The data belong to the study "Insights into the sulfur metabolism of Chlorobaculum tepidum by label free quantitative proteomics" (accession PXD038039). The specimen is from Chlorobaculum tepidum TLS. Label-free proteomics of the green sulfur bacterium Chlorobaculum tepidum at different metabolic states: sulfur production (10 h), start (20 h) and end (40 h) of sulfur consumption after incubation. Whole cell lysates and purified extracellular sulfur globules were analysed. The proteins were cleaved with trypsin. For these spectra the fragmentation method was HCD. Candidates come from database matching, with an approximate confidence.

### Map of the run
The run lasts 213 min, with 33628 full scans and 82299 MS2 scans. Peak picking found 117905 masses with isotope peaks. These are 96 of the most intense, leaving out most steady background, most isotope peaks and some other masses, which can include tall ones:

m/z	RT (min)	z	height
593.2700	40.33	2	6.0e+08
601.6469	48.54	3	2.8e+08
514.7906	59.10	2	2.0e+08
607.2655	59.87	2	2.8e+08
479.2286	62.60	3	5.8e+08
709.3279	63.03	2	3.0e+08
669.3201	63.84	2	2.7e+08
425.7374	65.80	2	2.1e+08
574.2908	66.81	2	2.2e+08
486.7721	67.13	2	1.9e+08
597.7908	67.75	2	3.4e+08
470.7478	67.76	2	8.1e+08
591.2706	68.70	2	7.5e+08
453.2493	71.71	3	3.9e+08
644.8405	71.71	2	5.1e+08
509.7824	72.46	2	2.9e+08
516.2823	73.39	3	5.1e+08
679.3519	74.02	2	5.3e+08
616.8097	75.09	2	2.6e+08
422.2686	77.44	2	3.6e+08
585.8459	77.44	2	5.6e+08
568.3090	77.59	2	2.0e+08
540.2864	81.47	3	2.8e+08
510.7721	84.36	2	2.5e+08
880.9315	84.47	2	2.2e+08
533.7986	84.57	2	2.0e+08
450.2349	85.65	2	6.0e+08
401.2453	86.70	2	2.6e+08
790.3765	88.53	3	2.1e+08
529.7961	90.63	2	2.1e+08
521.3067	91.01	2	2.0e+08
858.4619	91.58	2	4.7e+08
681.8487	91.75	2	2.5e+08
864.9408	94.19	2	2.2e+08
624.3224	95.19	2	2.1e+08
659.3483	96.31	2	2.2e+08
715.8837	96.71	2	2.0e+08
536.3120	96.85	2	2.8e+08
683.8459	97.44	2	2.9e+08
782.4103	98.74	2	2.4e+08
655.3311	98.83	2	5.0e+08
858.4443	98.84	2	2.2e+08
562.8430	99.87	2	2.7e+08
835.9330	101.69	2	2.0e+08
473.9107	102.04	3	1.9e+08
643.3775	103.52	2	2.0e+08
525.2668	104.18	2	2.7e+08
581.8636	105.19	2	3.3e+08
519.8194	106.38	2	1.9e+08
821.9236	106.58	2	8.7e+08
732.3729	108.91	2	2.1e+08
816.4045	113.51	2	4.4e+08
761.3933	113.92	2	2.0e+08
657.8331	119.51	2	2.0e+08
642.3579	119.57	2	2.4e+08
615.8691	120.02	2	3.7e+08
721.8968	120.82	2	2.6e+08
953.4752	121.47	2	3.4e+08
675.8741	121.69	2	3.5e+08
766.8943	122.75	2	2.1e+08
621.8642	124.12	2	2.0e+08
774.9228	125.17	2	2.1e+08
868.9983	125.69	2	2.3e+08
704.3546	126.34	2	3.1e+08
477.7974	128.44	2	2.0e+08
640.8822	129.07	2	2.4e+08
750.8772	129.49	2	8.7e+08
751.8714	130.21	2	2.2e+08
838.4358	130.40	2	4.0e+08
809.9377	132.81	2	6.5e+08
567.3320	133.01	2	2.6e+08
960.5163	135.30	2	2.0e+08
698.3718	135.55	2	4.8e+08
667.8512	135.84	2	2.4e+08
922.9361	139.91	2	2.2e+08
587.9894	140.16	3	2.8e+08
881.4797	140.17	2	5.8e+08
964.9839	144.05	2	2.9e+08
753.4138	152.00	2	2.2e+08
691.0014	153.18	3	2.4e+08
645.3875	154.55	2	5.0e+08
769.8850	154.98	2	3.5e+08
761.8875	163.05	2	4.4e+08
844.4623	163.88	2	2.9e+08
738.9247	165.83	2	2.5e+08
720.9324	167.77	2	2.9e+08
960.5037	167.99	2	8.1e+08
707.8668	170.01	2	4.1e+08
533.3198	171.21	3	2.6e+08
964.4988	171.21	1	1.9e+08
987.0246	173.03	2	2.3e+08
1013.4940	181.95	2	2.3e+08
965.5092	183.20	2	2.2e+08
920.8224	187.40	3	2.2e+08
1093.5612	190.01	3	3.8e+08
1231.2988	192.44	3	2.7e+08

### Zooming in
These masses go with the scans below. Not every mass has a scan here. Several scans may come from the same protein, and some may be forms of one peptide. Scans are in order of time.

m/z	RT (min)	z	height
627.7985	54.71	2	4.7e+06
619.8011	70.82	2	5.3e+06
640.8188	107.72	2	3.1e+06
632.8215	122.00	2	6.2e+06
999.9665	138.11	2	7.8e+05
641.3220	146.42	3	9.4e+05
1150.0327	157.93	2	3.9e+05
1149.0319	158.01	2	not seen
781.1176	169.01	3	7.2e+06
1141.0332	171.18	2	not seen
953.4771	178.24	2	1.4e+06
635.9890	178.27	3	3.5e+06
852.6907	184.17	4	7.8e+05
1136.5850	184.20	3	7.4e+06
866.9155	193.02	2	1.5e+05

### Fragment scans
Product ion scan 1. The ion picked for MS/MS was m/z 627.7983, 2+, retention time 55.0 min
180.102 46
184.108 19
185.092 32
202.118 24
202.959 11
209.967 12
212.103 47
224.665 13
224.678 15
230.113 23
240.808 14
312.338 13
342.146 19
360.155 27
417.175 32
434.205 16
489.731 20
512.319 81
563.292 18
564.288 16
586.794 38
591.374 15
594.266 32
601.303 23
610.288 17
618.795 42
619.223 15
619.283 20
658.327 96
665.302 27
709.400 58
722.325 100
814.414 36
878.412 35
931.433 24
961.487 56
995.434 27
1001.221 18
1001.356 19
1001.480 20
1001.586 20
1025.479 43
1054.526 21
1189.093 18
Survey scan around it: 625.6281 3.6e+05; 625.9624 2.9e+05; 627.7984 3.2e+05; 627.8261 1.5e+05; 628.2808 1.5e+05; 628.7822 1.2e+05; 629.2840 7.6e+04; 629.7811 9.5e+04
Annotated peaks: y5 = 594.266, y6 +A = 665.302, y7 +G = 722.325, y9 +GV = 878.412, y10 +F = 1025.479, b2 +QT = 230.113, b4 +FG = 434.205, y6-CH4SO = 601.303, y7-CH4SO = 658.327, y9-CH4SO = 814.414, y10-CH4SO = 961.487, b2-H2O = 212.103, b3-NH3 = 360.155, b4-NH3 = 417.175, a2 = 202.118, parent-H2O^2 = 618.795, parent-NH3^2 = 619.283
Match: QTFGVGAGQM(ox)SR
Est. probability: 0.99
Source protein: Bifunctional purine biosynthesis protein PurH (purH, Q8KFK6)

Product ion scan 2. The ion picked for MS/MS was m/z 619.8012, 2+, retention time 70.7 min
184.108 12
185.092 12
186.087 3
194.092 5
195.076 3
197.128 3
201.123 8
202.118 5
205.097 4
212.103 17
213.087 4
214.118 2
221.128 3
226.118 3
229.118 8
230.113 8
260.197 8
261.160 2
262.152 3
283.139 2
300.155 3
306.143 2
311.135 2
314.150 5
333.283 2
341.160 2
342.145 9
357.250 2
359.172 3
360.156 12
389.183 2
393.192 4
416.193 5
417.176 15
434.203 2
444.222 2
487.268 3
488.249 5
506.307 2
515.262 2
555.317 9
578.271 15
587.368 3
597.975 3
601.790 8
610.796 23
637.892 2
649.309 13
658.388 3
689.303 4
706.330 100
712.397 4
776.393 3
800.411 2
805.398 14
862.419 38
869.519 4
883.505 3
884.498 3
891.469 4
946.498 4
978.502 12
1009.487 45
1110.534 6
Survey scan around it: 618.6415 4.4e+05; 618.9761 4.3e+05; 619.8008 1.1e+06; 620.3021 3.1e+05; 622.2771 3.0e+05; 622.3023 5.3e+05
Compared with scan 1, this peptide measures about 15.99 Da lighter. Recurring here: scan 1's b2 and b4. Moved by the same mass: that scan's y5 to 578.271, y6 to 649.309, y7 to 706.330, y9 to 862.419, y10 to 1009.487.
Annotated peaks: y2 +SR = 262.152, y3 +M = 393.192, y5 +GQ = 578.271, y6 +A = 649.309, y7 +G = 706.330, y8 +V = 805.398, y9 +G = 862.419, y10 +F = 1009.487, y11 +T = 1110.534, b2 +QT = 230.113, b4 +FG = 434.203, y7-NH3 = 689.303, b2-H2O = 212.103, b2-NH3 = 213.087, b3-H2O = 359.172, b3-NH3 = 360.156, b4-H2O = 416.193, b4-NH3 = 417.176, b5-H2O = 515.262, a2 = 202.118, parent-H2O^2 = 610.796, int(GQ) = 186.087, int(FG) = 205.097, int(GVG) = 214.118, int(TFG) = 306.143
Match: QTFGVGAGQMSR
Est. probability: 0.99
Source protein: Bifunctional purine biosynthesis protein PurH (purH, Q8KFK6)

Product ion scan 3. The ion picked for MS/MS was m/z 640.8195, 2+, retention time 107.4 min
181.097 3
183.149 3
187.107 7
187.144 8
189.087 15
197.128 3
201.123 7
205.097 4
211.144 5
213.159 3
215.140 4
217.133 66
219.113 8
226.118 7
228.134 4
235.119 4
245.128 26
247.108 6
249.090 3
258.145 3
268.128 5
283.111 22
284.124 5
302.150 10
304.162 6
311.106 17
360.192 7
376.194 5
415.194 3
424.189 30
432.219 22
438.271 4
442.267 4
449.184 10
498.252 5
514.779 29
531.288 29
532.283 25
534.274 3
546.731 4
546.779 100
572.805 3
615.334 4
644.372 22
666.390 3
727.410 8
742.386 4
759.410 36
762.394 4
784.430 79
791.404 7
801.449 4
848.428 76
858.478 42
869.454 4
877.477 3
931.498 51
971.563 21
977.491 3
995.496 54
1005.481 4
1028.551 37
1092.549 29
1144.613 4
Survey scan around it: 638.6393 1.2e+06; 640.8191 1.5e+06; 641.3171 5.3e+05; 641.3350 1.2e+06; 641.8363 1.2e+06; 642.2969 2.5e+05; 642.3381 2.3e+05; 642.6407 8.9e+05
Annotated peaks: y2 +ER = 304.162, y3 +Q = 432.219, y4 +V = 531.288, y5 +L = 644.372, y6 +M(ox) = 791.404, y7 +G = 848.428, y8 +F = 995.496, y8^2 = 498.252, y9 +P = 1092.549, y9^2 = 546.779, b2 +ST = 189.087, y6-CH4SO = 727.410, y7-CH4SO = 784.430, y8-CH4SO = 931.498, y9-CH4SO = 1028.551, y9-CH4SO^2 = 514.779, b3-H2O = 268.128, b4-H2O = 415.194, a3 = 258.145, int(PFG) = 302.150, int(M(ox)LV) = 360.192, int(PFGM(ox)) = 449.184
Match: STPFGM(ox)LVQER
Est. probability: 0.99
Source protein: Bifunctional purine biosynthesis protein PurH (purH, Q8KFK6)
Probably co-isolated: M(ox)YLVNLGVSGGR (2+, m/z 641.33): b2 = 311.106, y4 = 376.194, b3 = 424.189, y6 = 532.283, y8 = 759.410, y9 = 858.478, y10 = 971.563

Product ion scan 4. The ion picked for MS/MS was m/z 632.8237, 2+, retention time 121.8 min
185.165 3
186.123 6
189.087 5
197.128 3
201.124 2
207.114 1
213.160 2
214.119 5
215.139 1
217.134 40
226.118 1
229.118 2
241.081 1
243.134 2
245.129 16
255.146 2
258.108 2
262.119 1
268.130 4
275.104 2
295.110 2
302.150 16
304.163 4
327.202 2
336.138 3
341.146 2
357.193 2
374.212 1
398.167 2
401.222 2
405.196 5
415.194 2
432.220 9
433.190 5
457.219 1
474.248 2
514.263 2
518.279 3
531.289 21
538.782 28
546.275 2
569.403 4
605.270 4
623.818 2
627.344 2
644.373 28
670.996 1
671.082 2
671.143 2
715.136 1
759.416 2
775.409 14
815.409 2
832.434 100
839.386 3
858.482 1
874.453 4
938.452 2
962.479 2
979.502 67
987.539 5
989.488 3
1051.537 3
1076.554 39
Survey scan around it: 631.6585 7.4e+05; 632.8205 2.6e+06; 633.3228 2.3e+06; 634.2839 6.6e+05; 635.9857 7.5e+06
Compared with scan 3, this peptide measures about 15.99 Da lighter. The peaks in common include scan 3's b2, y2, y3, y4 and y5. Moved by the same mass, divided by the ion's charge: scan 3's y6 to 775.409, y7 to 832.434, y8 to 979.502, y9 to 1076.554, y9^2 to 538.782.
Annotated peaks: y2 +ER = 304.163, y3 +Q = 432.220, y4 +V = 531.289, y5 +L = 644.373, y6 +M = 775.409, y7 +G = 832.434, y8 +F = 979.502, y9 +P = 1076.554, y9^2 = 538.782, b2 +ST = 189.087, y4-NH3 = 514.263, y5-NH3 = 627.344, y8-NH3 = 962.479, b3-H2O = 268.130, b4-H2O = 415.194, b8-H2O = 815.409, parent-H2O^2 = 623.818, int(LV-CO) = 185.165, int(LV) = 213.160, int(PF-CO) = 217.134, int(PF) = 245.129, int(QE) = 258.108, int(PFG) = 302.150, int(FGM) = 336.138, int(GMLV) = 401.222, int(PFGM) = 433.190, int(PFGML) = 546.275
Match: STPFGMLVQER
Est. probability: 0.99
Source protein: Bifunctional purine biosynthesis protein PurH (purH, Q8KFK6)

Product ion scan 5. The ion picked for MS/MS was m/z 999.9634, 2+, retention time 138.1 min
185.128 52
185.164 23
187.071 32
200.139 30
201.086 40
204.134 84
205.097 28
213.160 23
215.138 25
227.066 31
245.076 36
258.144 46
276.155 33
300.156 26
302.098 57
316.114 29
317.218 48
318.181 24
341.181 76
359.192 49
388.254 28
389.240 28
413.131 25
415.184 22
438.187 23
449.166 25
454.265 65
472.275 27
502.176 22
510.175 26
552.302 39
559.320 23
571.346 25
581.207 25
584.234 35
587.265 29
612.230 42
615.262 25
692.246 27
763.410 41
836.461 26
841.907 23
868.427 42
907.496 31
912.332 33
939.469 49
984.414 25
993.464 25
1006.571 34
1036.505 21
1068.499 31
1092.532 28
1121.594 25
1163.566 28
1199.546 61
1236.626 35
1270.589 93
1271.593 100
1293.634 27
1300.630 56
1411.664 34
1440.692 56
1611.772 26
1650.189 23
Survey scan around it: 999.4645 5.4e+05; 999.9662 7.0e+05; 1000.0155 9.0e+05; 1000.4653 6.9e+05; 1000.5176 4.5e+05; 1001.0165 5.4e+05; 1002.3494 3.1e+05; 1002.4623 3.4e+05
Annotated peaks: no ion series assigned
Match: no confident match

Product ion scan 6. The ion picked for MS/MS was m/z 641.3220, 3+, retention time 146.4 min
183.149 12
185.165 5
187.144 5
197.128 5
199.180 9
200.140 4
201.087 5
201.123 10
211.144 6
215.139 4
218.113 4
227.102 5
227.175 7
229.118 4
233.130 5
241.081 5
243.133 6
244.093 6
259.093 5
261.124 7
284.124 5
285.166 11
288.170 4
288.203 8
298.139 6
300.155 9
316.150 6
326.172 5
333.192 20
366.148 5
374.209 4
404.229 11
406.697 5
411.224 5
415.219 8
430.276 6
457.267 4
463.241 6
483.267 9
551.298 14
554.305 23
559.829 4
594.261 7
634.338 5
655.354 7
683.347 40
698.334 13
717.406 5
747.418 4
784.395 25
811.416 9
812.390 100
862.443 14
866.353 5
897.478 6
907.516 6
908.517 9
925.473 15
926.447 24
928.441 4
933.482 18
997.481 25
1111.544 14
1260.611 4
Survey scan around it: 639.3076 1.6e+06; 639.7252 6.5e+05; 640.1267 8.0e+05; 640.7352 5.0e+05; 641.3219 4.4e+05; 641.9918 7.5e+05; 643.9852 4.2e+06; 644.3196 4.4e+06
Annotated peaks: y2 +WK = 333.192, y3 +A = 404.229, y4 +F = 551.298, y5 +M(ox) = 698.334, y6 +L = 811.416, y7 +D = 926.447, y8 +A = 997.481, b2 +RQ = 285.166, b4 +PT = 483.267, b5 +A = 554.305, b6 +E = 683.347, b7 +E = 812.390, b7^2 = 406.697, b8 +L = 925.473, b8^2 = 463.241, b10 +AD = 1111.544, y5-CH4SO = 634.338, y6-CH4SO = 747.418, y7-CH4SO = 862.443, y8-CH4SO = 933.482, b4-H2O^2 = 233.130, a6 = 655.354, a7 = 784.395, a8 = 897.478, int(AE) = 201.087, int(DL-CO) = 201.123, int(EL-CO) = 215.139, int(DL) = 229.118, int(EE-H2O) = 241.081, int(EL) = 243.133, int(EE) = 259.093, int(LM(ox)) = 261.124, int(LAD) = 300.155, int(M(ox)FA) = 366.148
Match: RQPTAEELADLM(ox)FAWK
Est. probability: 0.99
Source protein: Bifunctional purine biosynthesis protein PurH (purH, Q8KFK6)

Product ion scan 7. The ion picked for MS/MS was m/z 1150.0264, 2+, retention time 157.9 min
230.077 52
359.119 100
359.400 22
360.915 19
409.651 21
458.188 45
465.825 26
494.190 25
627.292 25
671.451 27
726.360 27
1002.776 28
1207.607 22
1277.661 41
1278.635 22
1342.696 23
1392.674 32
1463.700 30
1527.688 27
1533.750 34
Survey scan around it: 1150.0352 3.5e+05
Annotated peaks: y5 = 627.292, y6 +V = 726.360, y14 = 1527.688, b2 +DN = 230.077, b3 +E = 359.119, b4 +V = 458.188, y14-CH4SO = 1463.700
Match: DNEVIEAADANN(deam)LAMVFTGM(ox)R with an M+1 precursor
Est. probability: 0.45
Could also be: DNEVIEAADAN(deam)NLAMVFTGM(ox)R with an M+1 precursor, 0.40
Source protein: Bifunctional purine biosynthesis protein PurH (purH, Q8KFK6)

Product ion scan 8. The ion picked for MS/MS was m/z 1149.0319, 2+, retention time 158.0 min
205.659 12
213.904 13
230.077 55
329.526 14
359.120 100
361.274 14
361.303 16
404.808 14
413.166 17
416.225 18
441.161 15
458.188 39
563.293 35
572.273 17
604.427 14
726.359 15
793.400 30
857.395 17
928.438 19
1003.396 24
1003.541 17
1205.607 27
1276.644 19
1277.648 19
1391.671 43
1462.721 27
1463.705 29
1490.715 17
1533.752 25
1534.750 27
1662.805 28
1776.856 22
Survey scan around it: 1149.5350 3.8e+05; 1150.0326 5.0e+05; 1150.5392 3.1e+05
Annotated peaks: y6 = 726.359, y7 +M = 857.395, y8 +A = 928.438, b2 +DN = 230.077, b3 +E = 359.120, b4 +V = 458.188, y4-CH4SO = 416.225, y5-CH4SO = 563.293, y7-CH4SO = 793.400, y11-CH4SO = 1205.607, y12-CH4SO = 1276.644, y13-CH4SO = 1391.671, y15-CH4SO = 1533.752, b4-NH3 = 441.161, y12-CH4SO iso1 = 1277.648, y15-CH4SO iso1 = 1534.750
Match: DNEVIEAADANNLAMVFTGM(ox)R
Est. probability: 0.85
Source protein: Bifunctional purine biosynthesis protein PurH (purH, Q8KFK6)

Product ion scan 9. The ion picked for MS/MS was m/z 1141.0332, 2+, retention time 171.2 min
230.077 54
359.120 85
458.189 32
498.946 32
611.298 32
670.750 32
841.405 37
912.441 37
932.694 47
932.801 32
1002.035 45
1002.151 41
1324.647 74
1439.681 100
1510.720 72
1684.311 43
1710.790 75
Compared with scan 8, this peptide measures about 16.00 Da lighter. Recurring here: that scan's b2, b3 and b4. Shifted by that mass: scan 8's y7 to 841.405, y8 to 912.441.
Annotated peaks: y5 = 611.298, y7 +MV = 841.405, y8 +A = 912.441, y12 = 1324.647, y13 +D = 1439.681, y14 +A = 1510.720, y16 +EA = 1710.790, b2 +DN = 230.077, b3 +E = 359.120, b4 +V = 458.189
Match: DNEVIEAADANNLAMVFTGMR
Est. probability: 0.99
Source protein: Bifunctional purine biosynthesis protein PurH (purH, Q8KFK6)

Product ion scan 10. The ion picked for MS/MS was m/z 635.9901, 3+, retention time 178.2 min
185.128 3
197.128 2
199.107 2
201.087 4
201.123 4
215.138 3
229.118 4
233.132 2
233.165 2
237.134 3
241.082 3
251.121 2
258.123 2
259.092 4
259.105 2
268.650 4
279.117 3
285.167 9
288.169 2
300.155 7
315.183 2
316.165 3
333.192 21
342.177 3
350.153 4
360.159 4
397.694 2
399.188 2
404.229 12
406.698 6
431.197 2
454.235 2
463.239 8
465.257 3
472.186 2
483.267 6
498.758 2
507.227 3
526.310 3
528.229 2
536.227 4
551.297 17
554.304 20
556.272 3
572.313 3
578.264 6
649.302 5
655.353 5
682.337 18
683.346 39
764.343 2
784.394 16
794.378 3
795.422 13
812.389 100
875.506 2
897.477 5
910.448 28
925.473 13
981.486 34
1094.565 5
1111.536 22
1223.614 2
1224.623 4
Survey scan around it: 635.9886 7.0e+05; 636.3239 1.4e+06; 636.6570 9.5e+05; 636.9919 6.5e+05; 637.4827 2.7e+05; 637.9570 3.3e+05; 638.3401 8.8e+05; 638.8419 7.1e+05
Relative to scan 6, the neutral mass is about 16.00 Da lighter. Recurring here: scan 6's b7, b7^2, b8, b8^2, b10, y2, y3 and y4. Shifted by that mass: scan 6's y5 to 682.337, y6 to 795.422, y7 to 910.448, y8 to 981.486.
Annotated peaks: y2 +WK = 333.192, y3 +A = 404.229, y4 +F = 551.297, y5 +M = 682.337, y6 +L = 795.422, y7 +D = 910.448, y8 +A = 981.486, y9 +L = 1094.565, y10 +E = 1223.614, b2 +RQ = 285.167, b4 +PT = 483.267, b5 +A = 554.304, b6 +E = 683.346, b6^2 = 342.177, b7 +E = 812.389, b7^2 = 406.698, b8 +L = 925.473, b8^2 = 463.239, b9^2 +A = 498.758, b10 +D = 1111.536, b10^2 = 556.272, b11 +L = 1224.623, y2-H2O = 315.183, y2-NH3 = 316.165, b4-H2O = 465.257, b4-H2O^2 = 233.132, b5-H2O^2 = 268.650, b7-H2O = 794.378, b7-H2O^2 = 397.694, b8-H2O^2 = 454.235, a5 = 526.310, a6 = 655.353, a7 = 784.394, a8 = 897.477, int(LA) = 185.128, int(PT) = 199.107, int(AE) = 201.087, int(DL-CO) = 201.123, int(DL) = 229.118, int(EE-H2O) = 241.082, int(MF-CO) = 251.121, int(AW) = 258.123, int(EE) = 259.092, int(MF) = 279.117, int(LAD) = 300.155, int(MFA) = 350.153, int(DLM) = 360.159, int(PTAE) = 399.188, int(ADLM) = 431.197, int(DLMF) = 507.227, int(PTAEE) = 528.229
Match: RQPTAEELADLMFAWK
Est. probability: 0.99
Source protein: Bifunctional purine biosynthesis protein PurH (purH, Q8KFK6)

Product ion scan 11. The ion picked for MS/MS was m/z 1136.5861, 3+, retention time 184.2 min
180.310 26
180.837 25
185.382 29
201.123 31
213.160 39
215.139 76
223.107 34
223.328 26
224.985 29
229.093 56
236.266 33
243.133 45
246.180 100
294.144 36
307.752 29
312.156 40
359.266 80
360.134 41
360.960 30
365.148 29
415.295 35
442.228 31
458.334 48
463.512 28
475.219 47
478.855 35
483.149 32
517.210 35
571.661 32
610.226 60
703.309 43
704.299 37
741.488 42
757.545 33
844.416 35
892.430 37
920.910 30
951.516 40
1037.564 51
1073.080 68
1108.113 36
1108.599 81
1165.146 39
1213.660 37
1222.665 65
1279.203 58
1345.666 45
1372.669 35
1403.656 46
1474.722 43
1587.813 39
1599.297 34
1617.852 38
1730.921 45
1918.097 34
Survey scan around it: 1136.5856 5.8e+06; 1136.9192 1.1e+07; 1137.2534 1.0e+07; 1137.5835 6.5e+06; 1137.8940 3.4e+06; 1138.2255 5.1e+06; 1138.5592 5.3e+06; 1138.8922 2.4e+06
Annotated peaks: y2 +VK = 246.180, y3 +I = 359.266, y4 +V = 458.334, y7 +PSV = 741.488, y14 = 1617.852, y15 +I = 1730.921, y21^2 = 1108.113, b2 +EL = 243.133, y23-NH3^2 = 1213.660, b3-H2O = 312.156, b4-H2O = 475.219, b6-H2O = 703.309, b6-NH3 = 704.299, a2 = 215.139, int(NNM) = 360.134, int(SYN) = 365.148
Match: ELSYNNMLDIAAATGIIEEFRGEEPSVVIVK
Est. probability: 0.90
Source protein: Bifunctional purine biosynthesis protein PurH (purH, Q8KFK6)

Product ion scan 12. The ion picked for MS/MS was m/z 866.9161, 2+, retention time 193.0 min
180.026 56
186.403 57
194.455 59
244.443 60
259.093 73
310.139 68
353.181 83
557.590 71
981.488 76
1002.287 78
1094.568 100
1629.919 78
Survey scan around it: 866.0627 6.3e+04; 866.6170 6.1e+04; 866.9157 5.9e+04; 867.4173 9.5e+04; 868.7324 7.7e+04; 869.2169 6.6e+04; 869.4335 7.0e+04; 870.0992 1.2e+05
Relative to scan 10, this peptide measures about 173.13 Da lighter. The peaks in common include that scan's y8 and y9. Shifted by that mass: that scan's b4 to 310.139 (b3 here).
Annotated peaks: y8 = 981.488, y9 +L = 1094.568, b3 +(pyro)-QPT = 310.139
Match: (pyro)-QPTAEELADLMFAWK
Est. probability: 0.60
Source protein: Bifunctional purine biosynthesis protein PurH (purH, Q8KFK6), if the peptide is right

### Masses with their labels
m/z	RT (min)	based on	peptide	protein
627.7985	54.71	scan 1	QTFGVGAGQM(ox)SR	purH
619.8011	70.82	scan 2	QTFGVGAGQMSR	purH
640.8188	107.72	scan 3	STPFGM(ox)LVQER	purH
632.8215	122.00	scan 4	STPFGMLVQER	purH
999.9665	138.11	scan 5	no label	-
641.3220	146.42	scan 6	RQPTAEELADLM(ox)FAWK	purH
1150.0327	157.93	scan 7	DNEVIEAADANN(deam)LAMVFTGM(ox)R with an M+1 precursor (uncertain)	purH
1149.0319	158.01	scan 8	DNEVIEAADANNLAMVFTGM(ox)R	purH
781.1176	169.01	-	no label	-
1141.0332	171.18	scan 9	DNEVIEAADANNLAMVFTGMR	purH
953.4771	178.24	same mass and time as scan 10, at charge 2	RQPTAEELADLMFAWK	purH
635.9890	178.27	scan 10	RQPTAEELADLMFAWK	purH
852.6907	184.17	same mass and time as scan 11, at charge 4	ELSYNNMLDIAAATGIIEEFRGEEPSVVIVK	purH
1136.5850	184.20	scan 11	ELSYNNMLDIAAATGIIEEFRGEEPSVVIVK	purH
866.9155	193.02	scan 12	(pyro)-QPTAEELADLMFAWK (uncertain)	purH, if the peptide is right

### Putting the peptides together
- Scans 1, 2, 3, 4, 6, 7, 8, 9, 10 and 11: 5 peptides of Bifunctional purine biosynthesis protein PurH (purH, Q8KFK6). These scans cover residues 253-283, 375-385, 401-416, 433-444 and 499-519 of its 523 residues. Scan 12 may belong here too.